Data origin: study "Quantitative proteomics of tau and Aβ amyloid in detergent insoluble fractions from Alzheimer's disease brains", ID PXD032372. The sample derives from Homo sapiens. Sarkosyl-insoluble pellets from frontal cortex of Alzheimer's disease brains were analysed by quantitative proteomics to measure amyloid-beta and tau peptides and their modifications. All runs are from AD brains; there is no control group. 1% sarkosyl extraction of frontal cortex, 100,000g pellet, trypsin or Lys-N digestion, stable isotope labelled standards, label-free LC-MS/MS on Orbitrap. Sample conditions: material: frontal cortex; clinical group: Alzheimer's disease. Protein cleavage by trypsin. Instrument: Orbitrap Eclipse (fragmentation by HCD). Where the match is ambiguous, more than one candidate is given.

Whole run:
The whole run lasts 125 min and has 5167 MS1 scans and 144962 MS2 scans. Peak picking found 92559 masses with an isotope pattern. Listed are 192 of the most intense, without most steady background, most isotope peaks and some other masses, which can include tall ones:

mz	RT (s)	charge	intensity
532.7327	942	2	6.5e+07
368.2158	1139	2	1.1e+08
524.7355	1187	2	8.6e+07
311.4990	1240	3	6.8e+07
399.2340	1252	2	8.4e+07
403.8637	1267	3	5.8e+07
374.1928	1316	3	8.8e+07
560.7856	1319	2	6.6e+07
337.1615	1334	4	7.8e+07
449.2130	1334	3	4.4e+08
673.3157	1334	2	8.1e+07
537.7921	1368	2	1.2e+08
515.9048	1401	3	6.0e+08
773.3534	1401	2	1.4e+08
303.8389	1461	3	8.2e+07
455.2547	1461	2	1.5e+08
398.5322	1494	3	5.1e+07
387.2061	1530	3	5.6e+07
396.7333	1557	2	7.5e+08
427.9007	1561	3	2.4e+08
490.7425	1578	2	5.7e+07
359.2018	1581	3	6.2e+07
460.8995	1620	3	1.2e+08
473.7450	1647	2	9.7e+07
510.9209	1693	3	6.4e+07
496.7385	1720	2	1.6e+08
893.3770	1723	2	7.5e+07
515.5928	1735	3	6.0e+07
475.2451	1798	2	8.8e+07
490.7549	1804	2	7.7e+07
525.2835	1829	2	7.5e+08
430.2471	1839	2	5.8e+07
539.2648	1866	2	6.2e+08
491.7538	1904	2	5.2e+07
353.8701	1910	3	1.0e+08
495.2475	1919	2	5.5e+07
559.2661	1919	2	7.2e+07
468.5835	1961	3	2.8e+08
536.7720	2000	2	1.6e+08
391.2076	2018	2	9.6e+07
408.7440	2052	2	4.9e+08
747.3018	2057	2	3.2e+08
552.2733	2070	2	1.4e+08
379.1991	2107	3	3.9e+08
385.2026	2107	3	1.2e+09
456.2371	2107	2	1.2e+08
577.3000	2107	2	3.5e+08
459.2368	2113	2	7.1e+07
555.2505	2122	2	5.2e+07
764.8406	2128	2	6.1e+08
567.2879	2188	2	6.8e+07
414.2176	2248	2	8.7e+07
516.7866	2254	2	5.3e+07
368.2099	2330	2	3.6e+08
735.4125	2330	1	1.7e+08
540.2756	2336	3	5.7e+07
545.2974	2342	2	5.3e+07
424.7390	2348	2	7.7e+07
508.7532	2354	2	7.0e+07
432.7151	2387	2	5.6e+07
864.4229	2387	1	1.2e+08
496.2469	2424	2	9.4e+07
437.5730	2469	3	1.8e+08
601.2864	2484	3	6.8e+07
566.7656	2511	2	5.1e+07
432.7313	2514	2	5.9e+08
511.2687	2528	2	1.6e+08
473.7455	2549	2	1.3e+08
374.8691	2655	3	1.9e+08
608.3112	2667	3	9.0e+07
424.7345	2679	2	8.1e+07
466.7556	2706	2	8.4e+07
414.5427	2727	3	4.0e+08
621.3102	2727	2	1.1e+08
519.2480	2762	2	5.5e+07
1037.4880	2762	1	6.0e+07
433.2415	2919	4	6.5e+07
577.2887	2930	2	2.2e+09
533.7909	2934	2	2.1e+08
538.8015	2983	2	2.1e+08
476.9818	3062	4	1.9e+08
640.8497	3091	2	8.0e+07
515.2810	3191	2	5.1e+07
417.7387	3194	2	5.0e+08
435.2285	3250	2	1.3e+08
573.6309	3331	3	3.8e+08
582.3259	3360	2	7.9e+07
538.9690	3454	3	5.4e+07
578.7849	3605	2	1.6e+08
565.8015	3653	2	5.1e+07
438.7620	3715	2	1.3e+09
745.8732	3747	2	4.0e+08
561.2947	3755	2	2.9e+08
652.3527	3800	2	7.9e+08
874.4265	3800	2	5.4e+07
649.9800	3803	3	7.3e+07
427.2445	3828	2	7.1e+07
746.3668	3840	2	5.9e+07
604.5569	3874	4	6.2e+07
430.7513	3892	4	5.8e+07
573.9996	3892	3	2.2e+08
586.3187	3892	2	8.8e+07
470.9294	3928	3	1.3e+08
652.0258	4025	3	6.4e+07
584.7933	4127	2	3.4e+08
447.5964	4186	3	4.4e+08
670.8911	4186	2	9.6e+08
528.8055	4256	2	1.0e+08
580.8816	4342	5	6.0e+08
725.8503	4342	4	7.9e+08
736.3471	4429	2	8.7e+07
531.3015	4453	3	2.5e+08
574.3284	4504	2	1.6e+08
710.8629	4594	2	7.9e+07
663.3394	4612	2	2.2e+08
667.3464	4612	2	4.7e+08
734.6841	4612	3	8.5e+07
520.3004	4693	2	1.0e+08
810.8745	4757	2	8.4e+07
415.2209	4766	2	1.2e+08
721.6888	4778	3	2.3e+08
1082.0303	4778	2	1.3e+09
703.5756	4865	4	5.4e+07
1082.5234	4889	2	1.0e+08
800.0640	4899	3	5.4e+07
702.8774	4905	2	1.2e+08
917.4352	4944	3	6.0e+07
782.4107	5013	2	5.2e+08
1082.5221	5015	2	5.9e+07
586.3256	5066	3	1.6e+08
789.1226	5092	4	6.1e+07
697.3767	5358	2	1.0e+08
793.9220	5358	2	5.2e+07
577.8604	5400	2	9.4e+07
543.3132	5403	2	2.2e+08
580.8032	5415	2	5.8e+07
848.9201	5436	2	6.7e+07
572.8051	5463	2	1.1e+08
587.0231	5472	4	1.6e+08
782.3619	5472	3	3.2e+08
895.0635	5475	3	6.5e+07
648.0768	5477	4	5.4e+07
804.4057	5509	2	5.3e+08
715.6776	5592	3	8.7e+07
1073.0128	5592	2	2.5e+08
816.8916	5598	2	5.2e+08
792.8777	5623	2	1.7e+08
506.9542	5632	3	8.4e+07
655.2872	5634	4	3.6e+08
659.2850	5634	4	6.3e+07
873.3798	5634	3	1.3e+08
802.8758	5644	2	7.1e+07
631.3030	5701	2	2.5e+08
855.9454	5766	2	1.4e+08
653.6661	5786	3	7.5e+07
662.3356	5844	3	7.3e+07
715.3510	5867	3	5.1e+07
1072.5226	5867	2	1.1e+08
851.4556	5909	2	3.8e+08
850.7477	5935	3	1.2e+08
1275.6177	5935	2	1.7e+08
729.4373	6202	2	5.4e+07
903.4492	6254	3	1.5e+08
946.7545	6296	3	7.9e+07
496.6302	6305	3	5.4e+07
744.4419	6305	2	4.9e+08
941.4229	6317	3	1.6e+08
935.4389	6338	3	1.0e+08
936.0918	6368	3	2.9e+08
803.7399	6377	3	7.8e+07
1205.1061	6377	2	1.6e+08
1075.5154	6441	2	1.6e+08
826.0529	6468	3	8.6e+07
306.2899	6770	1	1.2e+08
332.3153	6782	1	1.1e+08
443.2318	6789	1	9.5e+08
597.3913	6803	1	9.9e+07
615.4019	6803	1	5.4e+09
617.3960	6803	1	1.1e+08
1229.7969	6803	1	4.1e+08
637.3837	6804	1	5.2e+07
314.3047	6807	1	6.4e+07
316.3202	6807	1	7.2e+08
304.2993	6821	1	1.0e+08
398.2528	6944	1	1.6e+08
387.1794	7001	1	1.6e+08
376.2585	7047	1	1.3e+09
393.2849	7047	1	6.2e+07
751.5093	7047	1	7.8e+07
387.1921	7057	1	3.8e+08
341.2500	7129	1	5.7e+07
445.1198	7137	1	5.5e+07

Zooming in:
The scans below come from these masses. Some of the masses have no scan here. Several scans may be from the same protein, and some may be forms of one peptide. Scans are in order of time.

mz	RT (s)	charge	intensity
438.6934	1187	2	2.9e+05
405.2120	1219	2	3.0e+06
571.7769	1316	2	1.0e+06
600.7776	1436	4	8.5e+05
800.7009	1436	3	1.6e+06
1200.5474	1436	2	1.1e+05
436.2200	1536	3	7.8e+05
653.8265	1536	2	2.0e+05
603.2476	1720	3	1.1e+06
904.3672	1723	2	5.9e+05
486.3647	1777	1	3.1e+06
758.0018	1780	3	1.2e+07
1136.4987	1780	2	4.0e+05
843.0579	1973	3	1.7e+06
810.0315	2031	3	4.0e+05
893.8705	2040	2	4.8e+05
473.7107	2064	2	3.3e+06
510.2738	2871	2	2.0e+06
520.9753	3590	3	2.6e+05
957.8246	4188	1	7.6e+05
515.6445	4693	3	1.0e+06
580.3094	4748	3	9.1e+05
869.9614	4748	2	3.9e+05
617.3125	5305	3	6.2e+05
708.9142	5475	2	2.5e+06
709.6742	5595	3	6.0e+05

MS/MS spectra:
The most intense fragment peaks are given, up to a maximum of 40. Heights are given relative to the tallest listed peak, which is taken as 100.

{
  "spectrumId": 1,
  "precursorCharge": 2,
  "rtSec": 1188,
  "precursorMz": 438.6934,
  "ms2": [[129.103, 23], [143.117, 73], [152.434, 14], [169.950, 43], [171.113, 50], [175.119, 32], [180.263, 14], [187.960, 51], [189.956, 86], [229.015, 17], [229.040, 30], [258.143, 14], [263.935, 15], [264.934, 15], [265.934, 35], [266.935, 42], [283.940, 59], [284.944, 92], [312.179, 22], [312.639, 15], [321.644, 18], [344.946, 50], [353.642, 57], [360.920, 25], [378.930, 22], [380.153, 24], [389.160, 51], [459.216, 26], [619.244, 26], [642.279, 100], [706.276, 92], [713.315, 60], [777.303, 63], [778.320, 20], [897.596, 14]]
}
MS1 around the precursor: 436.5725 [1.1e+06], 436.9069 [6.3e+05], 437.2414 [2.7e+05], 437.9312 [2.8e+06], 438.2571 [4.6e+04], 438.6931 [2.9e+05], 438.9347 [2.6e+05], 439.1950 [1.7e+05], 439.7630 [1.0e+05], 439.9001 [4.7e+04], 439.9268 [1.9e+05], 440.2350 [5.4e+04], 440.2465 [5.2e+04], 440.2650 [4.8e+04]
Best hit: VASC(+57.02)M(+15.99)HR
Est. probability: 0.99
Lower-ranked matches: none close
Interpreted peaks: 143.12 (a2), 171.11 (b2), 175.12 (y1), 258.14 (b3), 312.18 (y2), 321.64 (y5-CH4SO++), 353.64 (y5++), 380.15 (y6-H2O++), 389.16 (y6++), 459.22 (y3), 619.24 (y4), 642.28 (y5-CH4SO), 706.28 (y5), 713.32 (y6-CH4SO)

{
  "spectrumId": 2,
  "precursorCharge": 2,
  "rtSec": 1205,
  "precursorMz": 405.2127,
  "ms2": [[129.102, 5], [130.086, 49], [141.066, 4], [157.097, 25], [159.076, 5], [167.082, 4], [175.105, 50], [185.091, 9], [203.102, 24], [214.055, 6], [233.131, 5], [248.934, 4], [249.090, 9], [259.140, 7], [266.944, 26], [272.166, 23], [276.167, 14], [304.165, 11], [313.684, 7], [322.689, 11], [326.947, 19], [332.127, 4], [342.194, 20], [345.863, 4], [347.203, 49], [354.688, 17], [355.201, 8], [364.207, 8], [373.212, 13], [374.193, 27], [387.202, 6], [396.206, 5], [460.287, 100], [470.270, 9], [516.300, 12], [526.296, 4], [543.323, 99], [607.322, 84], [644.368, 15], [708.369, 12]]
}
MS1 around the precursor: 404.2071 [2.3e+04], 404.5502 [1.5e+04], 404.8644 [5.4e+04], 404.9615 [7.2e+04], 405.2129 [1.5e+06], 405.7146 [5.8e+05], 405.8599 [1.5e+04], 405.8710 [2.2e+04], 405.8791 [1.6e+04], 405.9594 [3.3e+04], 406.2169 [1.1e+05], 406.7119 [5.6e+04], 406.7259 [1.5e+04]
Best hit: TTM(+15.99)LATR
Est. probability: 0.99
Lower-ranked matches: none close
Interpreted peaks: 175.11 (a2), 185.09 (b2-H2O), 203.10 (b2), 249.09 (internal TM(+15.99)), 259.14 (y2-NH3), 272.17 (y5-CH4SO++), 276.17 (y2), 304.17 (y5++), 322.69 (y6-CH4SO++), 332.13 (b3-H2O), 347.20 (y3), 354.69 (y6++), 373.21 (prec-CH4SO++), 396.21 (prec-H2O++), 460.29 (y4), 543.32 (y5-CH4SO), 607.32 (y5), 644.37 (y6-CH4SO), 708.37 (y6)

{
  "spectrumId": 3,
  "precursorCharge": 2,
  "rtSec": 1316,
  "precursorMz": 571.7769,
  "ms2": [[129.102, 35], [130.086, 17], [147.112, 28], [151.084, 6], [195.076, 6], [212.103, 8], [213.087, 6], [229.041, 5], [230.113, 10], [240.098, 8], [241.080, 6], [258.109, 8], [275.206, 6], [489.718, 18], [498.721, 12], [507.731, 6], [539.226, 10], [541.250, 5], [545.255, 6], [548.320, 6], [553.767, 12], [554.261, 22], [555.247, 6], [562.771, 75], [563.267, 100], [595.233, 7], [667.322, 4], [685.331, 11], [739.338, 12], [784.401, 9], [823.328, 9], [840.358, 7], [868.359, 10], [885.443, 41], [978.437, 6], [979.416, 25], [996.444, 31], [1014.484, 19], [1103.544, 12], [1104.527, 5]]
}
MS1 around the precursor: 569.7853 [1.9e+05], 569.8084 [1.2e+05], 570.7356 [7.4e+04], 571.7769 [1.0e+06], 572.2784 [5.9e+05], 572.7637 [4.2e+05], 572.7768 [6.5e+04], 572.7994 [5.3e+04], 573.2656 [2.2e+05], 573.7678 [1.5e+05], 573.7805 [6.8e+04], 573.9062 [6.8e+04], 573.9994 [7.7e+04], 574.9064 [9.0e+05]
Best hit: QETVDC(+57.02)LKK plus a sodium ion in place of a proton (+21.982 Da), site not determined
Est. probability: 0.90
Lower-ranked matches: none close
Interpreted peaks: 129.10 (y1-H2O), 130.09 (y1-NH3), 147.11 (y1), 230.11 (a2), 240.10 (b2-H2O), 241.08 (b2-NH3), 258.11 (b2), 275.21 (y2), 489.72 (b8-H2O++), 498.72 (b8++), 539.23 (internal D(+21.98)C(+57.02)LK), 548.32 (y4), 562.77 (prec-H2O++), 563.27 (prec-NH3++), 595.23 (b5), 667.32 (y5-H2O), 685.33 (y5), 784.40 (y6), 868.36 (b7), 885.44 (y7), 978.44 (b8-H2O), 979.42 (b8-NH3), 996.44 (b8), 1014.48 (y8)

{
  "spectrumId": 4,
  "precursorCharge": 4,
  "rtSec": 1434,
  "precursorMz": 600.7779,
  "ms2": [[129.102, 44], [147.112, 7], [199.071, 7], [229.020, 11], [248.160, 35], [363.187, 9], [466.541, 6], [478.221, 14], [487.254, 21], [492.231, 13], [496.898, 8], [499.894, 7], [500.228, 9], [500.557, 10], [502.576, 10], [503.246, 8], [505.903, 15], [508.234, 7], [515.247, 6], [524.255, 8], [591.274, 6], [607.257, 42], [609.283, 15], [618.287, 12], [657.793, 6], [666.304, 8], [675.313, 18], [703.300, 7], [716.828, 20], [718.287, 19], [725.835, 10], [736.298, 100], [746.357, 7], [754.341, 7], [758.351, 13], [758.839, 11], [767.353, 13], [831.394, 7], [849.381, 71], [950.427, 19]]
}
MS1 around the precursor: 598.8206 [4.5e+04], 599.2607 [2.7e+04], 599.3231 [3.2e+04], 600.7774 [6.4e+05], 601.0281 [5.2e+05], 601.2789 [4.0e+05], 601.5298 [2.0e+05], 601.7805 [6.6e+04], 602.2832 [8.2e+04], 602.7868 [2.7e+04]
Best hit: KSDGVKESSESTNTTIEDEDTK
Est. probability: 0.99
Lower-ranked matches: none close
Interpreted peaks: 129.10 (y1-H2O), 147.11 (y1), 248.16 (y2), 363.19 (y3), 487.25 (b5), 492.23 (y4), 515.25 (b10-H2O++), 524.26 (b10++), 607.26 (y5), 609.28 (b12-H2O++), 618.29 (b12++), 666.30 (b13-H2O++), 675.31 (b13++), 716.83 (b14-H2O++), 718.29 (y6-H2O), 725.84 (b14++), 736.30 (y6), 767.35 (b15-H2O++), 849.38 (y7), 950.43 (y8)

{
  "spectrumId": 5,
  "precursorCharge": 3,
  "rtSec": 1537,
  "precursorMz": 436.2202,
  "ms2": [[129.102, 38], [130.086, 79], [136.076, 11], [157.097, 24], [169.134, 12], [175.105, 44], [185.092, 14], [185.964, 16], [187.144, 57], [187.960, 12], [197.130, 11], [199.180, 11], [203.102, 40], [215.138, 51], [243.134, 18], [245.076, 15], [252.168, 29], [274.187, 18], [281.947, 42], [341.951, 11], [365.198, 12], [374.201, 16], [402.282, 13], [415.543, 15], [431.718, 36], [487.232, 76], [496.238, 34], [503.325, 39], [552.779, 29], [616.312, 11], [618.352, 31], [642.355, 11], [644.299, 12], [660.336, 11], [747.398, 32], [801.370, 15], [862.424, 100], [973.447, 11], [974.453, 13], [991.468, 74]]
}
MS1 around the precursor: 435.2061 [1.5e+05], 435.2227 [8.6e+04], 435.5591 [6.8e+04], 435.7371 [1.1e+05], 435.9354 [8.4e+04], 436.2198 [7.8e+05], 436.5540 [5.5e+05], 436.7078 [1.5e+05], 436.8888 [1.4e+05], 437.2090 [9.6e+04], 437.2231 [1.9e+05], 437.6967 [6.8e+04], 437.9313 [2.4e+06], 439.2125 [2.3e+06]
Best hit: TTIEDEDTKVR
Est. probability: 0.99
Lower-ranked matches: none close
Interpreted peaks: 175.11 (a2), 185.09 (b2-H2O), 187.14 (internal TI-CO), 197.13 (internal TI-H2O), 203.10 (b2), 215.14 (internal TI), 243.13 (internal IE), 245.08 (internal ED), 252.17 (y4++), 274.19 (y2), 365.20 (y6-H2O++), 374.20 (y6++), 402.28 (y3), 431.72 (y7++), 487.23 (y8-H2O++), 496.24 (y8++), 503.33 (y4), 552.78 (y9++), 618.35 (y5), 747.40 (y6), 862.42 (y7), 991.47 (y8)

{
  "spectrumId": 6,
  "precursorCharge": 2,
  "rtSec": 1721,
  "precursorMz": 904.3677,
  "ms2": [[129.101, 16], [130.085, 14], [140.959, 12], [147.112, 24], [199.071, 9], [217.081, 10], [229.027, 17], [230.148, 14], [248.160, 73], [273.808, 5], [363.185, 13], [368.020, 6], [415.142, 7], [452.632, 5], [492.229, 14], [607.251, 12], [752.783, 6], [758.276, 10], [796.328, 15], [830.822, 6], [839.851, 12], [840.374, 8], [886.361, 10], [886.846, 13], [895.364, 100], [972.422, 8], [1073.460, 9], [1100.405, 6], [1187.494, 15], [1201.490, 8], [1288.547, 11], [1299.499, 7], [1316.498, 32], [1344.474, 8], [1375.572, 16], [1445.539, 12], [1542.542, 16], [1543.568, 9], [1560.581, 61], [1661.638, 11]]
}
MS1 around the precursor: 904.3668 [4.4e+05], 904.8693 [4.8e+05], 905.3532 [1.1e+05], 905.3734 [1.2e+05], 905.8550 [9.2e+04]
Relative to scan 4, the neutral mass is about 592.36 Da lighter. The peaks in common include that scan's y1, y2, y3, y4 and y5.
Best hit: ESSESTNTTIEDEDTK + a sodium ion in place of a proton (+21.982 Da) (site open)
Est. probability: 0.90
Lower-ranked matches: none close
Interpreted peaks: 129.10 (y1-H2O), 130.09 (y1-NH3), 147.11 (y1), 199.07 (b2-H2O), 217.08 (b2), 230.15 (y2-H2O), 248.16 (y2), 363.19 (y3), 415.14 (b4-H2O), 492.23 (y4), 607.25 (y5), 758.28 (y6), 796.33 (y14++), 839.85 (y15++), 895.36 (prec-H2O++), 972.42 (y8), 1073.46 (y9), 1187.49 (y10), 1201.49 (b11), 1288.55 (y11), 1299.50 (b12-NH3), 1316.50 (b12), 1375.57 (y12), 1445.54 (b13), 1542.54 (b14-H2O), 1543.57 (b14-NH3), 1560.58 (b14), 1661.64 (b15)

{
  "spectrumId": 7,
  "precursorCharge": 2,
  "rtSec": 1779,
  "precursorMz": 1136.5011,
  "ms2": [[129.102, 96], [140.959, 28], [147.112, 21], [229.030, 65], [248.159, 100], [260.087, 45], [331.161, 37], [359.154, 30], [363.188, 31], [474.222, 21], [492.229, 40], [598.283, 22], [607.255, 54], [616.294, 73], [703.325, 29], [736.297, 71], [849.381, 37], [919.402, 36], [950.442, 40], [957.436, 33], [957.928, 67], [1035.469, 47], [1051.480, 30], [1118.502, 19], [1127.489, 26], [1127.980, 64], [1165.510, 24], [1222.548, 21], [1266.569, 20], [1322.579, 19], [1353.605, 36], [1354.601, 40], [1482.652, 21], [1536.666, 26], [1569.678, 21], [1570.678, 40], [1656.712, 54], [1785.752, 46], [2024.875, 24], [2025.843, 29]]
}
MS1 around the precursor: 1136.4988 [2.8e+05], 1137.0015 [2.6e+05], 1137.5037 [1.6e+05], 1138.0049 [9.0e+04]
Against scan 4, this peptide measures about 128.09 Da lighter. Shared peaks include scan 4's y1, y2, y3, y4, y5, y6, y7 and y8. Moved by the same mass: scan 4's b5 to 359.15 (b4 here).
Best hit: SDGVKESSESTNTTIEDEDTK
Est. probability: 0.99
Lower-ranked matches: none close
Interpreted peaks: 129.10 (y1-H2O), 147.11 (y1), 248.16 (y2), 260.09 (b3), 331.16 (a4), 359.15 (b4), 363.19 (y3), 474.22 (y4-H2O), 492.23 (y4), 598.28 (b6-H2O), 607.26 (y5), 616.29 (b6), 703.33 (b7), 736.30 (y6), 849.38 (y7), 919.40 (b9), 950.44 (y8), 957.44 (y17++), 1035.47 (y19++), 1051.48 (y9), 1127.49 (prec-H2O++), 1127.98 (prec-NH3++), 1165.51 (y10), 1266.57 (y11), 1322.58 (b13), 1353.61 (y12), 1354.60 (y12 isotope), 1482.65 (y13), 1569.68 (y14), 1570.68 (y14 isotope), 1656.71 (y15), 1785.75 (y16)

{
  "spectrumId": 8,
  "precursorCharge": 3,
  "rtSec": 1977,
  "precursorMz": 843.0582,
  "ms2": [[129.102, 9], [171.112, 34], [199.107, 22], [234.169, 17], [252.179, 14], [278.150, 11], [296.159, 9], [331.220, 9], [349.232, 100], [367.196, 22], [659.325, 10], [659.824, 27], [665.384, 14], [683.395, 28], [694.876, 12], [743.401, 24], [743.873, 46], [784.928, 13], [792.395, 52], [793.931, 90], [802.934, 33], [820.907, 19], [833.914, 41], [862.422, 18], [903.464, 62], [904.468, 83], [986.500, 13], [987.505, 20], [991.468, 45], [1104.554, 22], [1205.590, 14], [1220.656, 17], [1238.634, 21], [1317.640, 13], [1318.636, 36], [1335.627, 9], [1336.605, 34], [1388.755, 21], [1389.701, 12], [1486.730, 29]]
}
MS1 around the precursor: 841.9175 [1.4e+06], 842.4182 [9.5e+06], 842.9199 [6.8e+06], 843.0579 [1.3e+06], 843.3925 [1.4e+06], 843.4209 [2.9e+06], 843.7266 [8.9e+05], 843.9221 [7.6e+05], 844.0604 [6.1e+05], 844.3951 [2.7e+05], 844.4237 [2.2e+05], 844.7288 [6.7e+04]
Against scan 7, this peptide measures about 255.17 Da heavier. Shifted by that mass: scan 7's y5 to 862.42 (y7 here), y6 to 991.47 (y8 here), y7 to 1104.55 (y9 here), y8 to 1205.59 (y10 here).
Best hit: SDGVKESSESTNTTIEDEDTKVR
Est. probability: 0.60
Lower-ranked matches: none close
Interpreted peaks: 862.42 (y7), 991.47 (y8), 1104.55 (y9), 1205.59 (y10)

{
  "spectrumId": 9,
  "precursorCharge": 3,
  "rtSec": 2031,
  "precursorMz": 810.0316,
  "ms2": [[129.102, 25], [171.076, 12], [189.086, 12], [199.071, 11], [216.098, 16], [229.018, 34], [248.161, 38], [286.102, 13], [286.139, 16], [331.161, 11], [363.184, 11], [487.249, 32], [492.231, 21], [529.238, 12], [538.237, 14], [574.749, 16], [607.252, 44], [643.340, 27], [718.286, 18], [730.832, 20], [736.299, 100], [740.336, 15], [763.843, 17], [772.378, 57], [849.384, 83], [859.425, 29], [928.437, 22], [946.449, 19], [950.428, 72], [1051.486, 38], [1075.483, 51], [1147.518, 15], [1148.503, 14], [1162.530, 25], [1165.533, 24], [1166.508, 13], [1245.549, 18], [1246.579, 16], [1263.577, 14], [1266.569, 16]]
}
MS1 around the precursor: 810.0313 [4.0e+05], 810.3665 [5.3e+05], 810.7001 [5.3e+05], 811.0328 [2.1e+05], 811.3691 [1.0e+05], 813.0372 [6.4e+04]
Against scan 4, this peptide measures about 27.99 Da heavier. The peaks in common include scan 4's b5, y2, y3, y4, y5, y6, y7 and y8.
Best hit: KSDGVK(+27.99)ESSESTNTTIEDEDTK
Est. probability: 0.90
Lower-ranked matches: none close
Interpreted peaks: 129.10 (y1-H2O), 171.08 (internal ST-H2O), 189.09 (internal ST), 216.10 (internal TN), 248.16 (y2), 286.14 (internal K(+27.99)E), 331.16 (b3), 363.18 (y3), 487.25 (b5), 492.23 (y4), 529.24 (b10-H2O++), 574.75 (y10-NH3++), 607.25 (y5), 643.34 (b6), 718.29 (y6-H2O), 730.83 (b14-H2O++), 736.30 (y6), 772.38 (b7), 849.38 (y7), 859.43 (b8), 928.44 (b9-H2O), 946.45 (b9), 950.43 (y8), 1051.49 (y9), 1075.48 (b10), 1147.52 (y10-H2O), 1148.50 (y10-NH3), 1162.53 (b11), 1165.53 (y10), 1245.55 (b12-H2O), 1263.58 (b12), 1266.57 (y11)

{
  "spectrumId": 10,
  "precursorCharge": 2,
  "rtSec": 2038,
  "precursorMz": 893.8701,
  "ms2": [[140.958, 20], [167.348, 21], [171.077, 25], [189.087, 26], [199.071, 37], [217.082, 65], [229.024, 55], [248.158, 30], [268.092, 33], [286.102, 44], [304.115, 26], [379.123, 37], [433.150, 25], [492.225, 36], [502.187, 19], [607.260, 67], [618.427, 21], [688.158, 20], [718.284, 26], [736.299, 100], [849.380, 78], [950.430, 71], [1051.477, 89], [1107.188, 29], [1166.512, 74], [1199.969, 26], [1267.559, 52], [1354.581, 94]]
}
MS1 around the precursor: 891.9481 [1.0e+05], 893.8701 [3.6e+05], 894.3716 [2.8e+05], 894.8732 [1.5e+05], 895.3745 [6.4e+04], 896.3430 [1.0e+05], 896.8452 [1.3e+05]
Against scan 6, the neutral mass is about 21.00 Da lighter. The peaks in common include scan 6's b2, y2, y4 and y5. Shifted by that mass: that scan's y10 to 1166.51, y11 to 1267.56, y12 to 1354.58.
Best hit: ESSESTN(+0.98)TTIEDEDTK
Est. probability: 0.99
Lower-ranked matches: none close
Interpreted peaks: 189.09 (a2), 199.07 (b2-H2O), 217.08 (b2), 248.16 (y2), 286.10 (b3-H2O), 304.12 (b3), 433.15 (b4), 492.23 (y4), 502.19 (b5-H2O), 607.26 (y5), 718.28 (y6-H2O), 736.30 (y6), 849.38 (y7), 950.43 (y8), 1051.48 (y9), 1166.51 (y10), 1267.56 (y11), 1354.58 (y12)

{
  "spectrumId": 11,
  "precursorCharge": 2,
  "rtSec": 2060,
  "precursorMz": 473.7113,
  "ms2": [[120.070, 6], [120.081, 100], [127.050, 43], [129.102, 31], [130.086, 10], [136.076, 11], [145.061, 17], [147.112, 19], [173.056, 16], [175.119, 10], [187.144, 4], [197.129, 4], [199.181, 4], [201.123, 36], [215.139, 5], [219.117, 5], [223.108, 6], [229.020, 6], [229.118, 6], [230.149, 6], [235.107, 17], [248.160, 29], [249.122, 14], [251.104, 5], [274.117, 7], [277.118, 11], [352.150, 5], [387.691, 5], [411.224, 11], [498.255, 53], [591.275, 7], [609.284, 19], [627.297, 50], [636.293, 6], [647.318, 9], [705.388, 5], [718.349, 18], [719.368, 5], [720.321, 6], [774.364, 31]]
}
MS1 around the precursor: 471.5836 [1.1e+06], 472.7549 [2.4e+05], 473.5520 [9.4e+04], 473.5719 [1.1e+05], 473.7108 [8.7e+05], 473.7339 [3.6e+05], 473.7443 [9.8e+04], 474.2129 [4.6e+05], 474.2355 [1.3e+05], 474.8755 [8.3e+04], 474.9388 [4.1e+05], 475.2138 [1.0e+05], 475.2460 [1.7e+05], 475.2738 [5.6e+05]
Best hit: GDFESYTK
Est. probability: 0.99
Lower-ranked matches: none close
Interpreted peaks: 120.08 (imm(F)), 129.10 (y1-H2O), 130.09 (y1-NH3), 136.08 (imm(Y)), 145.06 (a2), 147.11 (y1), 173.06 (b2), 223.11 (internal SY-CO), 230.15 (y2-H2O), 248.16 (y2), 249.12 (internal FE-CO), 251.10 (internal SY), 277.12 (internal FE), 352.15 (internal SYT), 387.69 (y6++), 411.22 (y3), 498.26 (y4), 609.28 (y5-H2O), 627.30 (y5), 774.36 (y6)

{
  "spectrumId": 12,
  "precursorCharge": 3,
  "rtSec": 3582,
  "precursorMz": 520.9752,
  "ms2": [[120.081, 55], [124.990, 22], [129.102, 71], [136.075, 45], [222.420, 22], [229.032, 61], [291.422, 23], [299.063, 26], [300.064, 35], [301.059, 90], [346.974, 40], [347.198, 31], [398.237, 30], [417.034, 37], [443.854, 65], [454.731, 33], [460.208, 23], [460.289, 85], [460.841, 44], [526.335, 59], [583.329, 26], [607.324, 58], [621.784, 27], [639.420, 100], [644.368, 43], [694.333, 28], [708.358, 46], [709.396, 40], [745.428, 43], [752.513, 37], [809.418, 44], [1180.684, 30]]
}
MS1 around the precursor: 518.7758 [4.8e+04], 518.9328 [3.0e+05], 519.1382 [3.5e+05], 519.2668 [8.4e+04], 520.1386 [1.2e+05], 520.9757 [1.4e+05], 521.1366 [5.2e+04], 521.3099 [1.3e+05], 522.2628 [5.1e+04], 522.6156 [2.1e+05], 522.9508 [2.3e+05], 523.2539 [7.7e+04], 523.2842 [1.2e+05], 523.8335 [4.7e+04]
Best hit: KLK(+27.99)GAILTTM(+15.99)LATR
Est. probability: 0.80
Lower-ranked matches: K(+27.99)LKGAILTTM(+15.99)LATR, 0.05
Interpreted peaks (top candidate): 398.24 (internal LK(+27.99)GA), 460.29 (y4), 526.34 (b5), 607.32 (y5), 639.42 (b6), 809.42 (y7)

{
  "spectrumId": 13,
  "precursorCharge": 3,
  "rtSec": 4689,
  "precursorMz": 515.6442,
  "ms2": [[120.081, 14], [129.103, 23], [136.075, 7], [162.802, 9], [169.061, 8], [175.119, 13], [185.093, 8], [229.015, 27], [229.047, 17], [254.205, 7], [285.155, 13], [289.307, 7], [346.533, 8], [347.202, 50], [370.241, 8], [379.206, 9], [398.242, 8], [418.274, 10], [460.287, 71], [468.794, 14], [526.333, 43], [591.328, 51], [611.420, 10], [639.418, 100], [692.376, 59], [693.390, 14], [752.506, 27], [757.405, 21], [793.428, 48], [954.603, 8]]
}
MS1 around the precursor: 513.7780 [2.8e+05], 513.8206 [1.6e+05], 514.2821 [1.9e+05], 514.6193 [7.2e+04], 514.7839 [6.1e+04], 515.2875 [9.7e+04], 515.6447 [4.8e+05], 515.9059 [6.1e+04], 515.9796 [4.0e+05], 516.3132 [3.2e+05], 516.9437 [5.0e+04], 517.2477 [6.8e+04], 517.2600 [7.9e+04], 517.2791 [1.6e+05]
Best hit: KLK(+27.99)GAILTTMLATR
Est. probability: 0.85
Lower-ranked matches: none close
Interpreted peaks: 175.12 (y1), 285.16 (internal K(+27.99)GA), 347.20 (y3), 398.24 (internal LK(+27.99)GA), 418.27 (b8-H2O++), 460.29 (y4), 468.79 (b9-H2O++), 526.33 (b5), 591.33 (y5), 611.42 (a6), 639.42 (b6), 692.38 (y6), 752.51 (b7), 793.43 (y7), 954.60 (b9)

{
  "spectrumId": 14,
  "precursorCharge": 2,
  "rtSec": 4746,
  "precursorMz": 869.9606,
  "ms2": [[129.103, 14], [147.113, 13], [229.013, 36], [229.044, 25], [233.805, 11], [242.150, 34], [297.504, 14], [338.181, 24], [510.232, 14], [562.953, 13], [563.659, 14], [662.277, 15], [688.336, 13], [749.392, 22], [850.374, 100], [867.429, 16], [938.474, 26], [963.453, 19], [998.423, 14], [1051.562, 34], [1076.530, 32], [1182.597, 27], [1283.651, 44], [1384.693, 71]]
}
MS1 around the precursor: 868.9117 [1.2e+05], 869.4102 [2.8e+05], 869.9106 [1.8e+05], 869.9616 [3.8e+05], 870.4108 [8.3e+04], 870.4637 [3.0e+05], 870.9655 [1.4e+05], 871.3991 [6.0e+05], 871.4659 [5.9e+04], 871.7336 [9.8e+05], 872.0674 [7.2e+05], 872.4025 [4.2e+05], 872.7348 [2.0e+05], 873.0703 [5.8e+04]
Best hit: GAILTTMLATRN(+0.98)FSGGK
Est. probability: 0.90
Lower-ranked matches: none close
Interpreted peaks: 129.10 (y1-H2O), 147.11 (y1), 242.15 (b3), 749.39 (y14++), 867.43 (y8), 938.47 (y9), 1051.56 (y10), 1182.60 (y11), 1283.65 (y12), 1384.69 (y13)

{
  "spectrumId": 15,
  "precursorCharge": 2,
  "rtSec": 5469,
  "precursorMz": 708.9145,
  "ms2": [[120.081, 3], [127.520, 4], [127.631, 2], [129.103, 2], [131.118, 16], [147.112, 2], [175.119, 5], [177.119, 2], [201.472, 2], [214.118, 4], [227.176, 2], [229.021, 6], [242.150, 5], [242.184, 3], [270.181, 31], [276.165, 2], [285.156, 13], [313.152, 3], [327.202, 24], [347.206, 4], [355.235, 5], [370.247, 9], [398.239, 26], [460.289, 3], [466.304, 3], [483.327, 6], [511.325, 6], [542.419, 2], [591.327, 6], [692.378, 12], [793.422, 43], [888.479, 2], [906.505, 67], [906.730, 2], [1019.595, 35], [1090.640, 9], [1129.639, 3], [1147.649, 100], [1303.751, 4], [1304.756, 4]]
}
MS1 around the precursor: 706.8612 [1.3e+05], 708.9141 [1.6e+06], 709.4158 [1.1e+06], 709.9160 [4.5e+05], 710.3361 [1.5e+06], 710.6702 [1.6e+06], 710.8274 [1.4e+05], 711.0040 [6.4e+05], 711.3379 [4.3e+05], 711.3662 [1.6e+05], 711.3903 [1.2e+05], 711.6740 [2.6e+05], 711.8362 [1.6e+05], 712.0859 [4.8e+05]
Against scan 13, this peptide measures about 128.10 Da lighter. The peaks in common include scan 13's y1, y3, y4, y5, y6 and y7. Shifted by that mass: scan 13's b5 to 398.24 (b4 here), b6 to 511.33 (b5 here).
Best hit: LK(+27.99)GAILTTMLATR
Est. probability: 0.90
Lower-ranked matches: none close
Interpreted peaks: 175.12 (y1), 214.12 (internal K(+27.99)G), 227.18 (internal IL), 242.15 (internal GAI), 242.18 (a2), 270.18 (b2), 276.17 (y2), 285.16 (internal K(+27.99)GA), 327.20 (b3), 347.21 (y3), 355.24 (internal GAIL), 370.25 (a4), 398.24 (b4), 460.29 (y4), 483.33 (a5), 511.33 (b5), 591.33 (y5), 692.38 (y6), 793.42 (y7), 906.51 (y8), 1019.60 (y9), 1090.64 (y10), 1129.64 (y11-H2O), 1147.65 (y11), 1303.75 (y12), 1304.76 (y12 isotope)

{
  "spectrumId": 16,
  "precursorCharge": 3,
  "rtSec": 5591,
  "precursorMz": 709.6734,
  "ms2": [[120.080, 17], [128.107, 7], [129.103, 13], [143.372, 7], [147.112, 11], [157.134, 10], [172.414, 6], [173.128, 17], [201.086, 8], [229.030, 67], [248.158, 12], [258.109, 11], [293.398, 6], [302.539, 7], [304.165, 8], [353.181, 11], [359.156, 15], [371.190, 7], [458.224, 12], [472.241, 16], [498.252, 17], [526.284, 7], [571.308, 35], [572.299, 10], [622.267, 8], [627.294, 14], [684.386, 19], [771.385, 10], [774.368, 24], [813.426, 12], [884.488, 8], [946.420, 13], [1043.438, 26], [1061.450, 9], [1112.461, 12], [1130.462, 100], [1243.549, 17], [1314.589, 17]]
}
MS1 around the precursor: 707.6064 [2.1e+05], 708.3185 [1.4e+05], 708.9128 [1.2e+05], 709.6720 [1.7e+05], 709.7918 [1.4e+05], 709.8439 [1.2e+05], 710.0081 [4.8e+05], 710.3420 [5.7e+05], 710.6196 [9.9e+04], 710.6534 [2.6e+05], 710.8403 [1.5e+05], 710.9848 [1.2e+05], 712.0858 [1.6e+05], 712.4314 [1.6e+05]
Against scan 11, the neutral mass is about 1180.59 Da heavier. Recurring here: that scan's y1, y2, y4, y5 and y6.
Best hit: VTEQLIEAISN(-17.03)GDFESYTK
Est. probability: 0.75
Lower-ranked matches: none close
Interpreted peaks: 120.08 (imm(F)), 129.10 (y1-H2O), 147.11 (y1), 173.13 (a2), 201.09 (internal EA), 248.16 (y2), 258.11 (internal EQ), 353.18 (internal EQL-H2O), 359.16 (internal TEQ), 371.19 (internal EQL), 458.22 (b4), 472.24 (internal TEQL), 498.25 (y4), 571.31 (b5), 622.27 (y11++), 627.29 (y5), 684.39 (b6), 774.37 (y6), 813.43 (b7), 884.49 (b8), 946.42 (y8), 1043.44 (y9), 1112.46 (y10-H2O), 1130.46 (y10), 1243.55 (y11), 1314.59 (y12)

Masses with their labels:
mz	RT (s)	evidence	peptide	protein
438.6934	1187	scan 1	VASC(+57.02)M(+15.99)HR	CAMK2A
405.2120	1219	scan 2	TTM(+15.99)LATR	CAMK2A (or a close relative)
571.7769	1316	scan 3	QETVDC(+57.02)LKK with a sodium ion in place of a proton (+21.982 Da) (unlocalised)	CAMK2A (or a close relative)
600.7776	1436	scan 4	KSDGVKESSESTNTTIEDEDTK	CAMK2A
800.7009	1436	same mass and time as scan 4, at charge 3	KSDGVKESSESTNTTIEDEDTK	CAMK2A
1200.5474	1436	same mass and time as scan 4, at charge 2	KSDGVKESSESTNTTIEDEDTK	CAMK2A
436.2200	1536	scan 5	TTIEDEDTKVR	CAMK2A
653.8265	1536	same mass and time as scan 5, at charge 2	TTIEDEDTKVR	CAMK2A
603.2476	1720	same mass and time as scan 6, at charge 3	ESSESTNTTIEDEDTK with a sodium ion in place of a proton (+21.982 Da) (unlocalised)	CAMK2A
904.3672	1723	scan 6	ESSESTNTTIEDEDTK + a sodium ion in place of a proton (+21.982 Da) (site open)	CAMK2A
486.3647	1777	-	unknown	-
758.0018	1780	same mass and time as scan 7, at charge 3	SDGVKESSESTNTTIEDEDTK	CAMK2A
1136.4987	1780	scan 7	SDGVKESSESTNTTIEDEDTK	CAMK2A
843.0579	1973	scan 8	SDGVKESSESTNTTIEDEDTKVR (uncertain)	CAMK2A, if the peptide is right
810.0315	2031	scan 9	KSDGVK(+27.99)ESSESTNTTIEDEDTK	CAMK2A
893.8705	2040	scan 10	ESSESTN(+0.98)TTIEDEDTK	CAMK2A
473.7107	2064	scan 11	GDFESYTK	CAMK2A
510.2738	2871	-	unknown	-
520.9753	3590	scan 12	KLK(+27.99)GAILTTM(+15.99)LATR (site uncertain)	CAMK2A (or a close relative)
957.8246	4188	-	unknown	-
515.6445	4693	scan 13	KLK(+27.99)GAILTTMLATR	CAMK2A (or a close relative)
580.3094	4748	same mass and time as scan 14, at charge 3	GAILTTMLATRN(+0.98)FSGGK	CAMK2A
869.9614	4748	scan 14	GAILTTMLATRN(+0.98)FSGGK	CAMK2A
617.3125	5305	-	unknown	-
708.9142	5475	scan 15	LK(+27.99)GAILTTMLATR	CAMK2A (or a close relative)
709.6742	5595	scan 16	VTEQLIEAISN(-17.03)GDFESYTK (uncertain)	CAMK2A, if the peptide is right

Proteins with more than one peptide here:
- Scans 1, 2, 3, 4, 5, 6, 7, 9, 10, 11, 12, 13, 14 and 15: 11 peptides of Calcium/calmodulin-dependent protein kinase type II subunit alpha (CAMK2A, Q9UQM7). These scans cover residues 277-292, 298-317, 323-346 and 364-371 of its 478 residues. 4 of the peptides could also come from a close relative. Scans 8 and 16 may belong here too.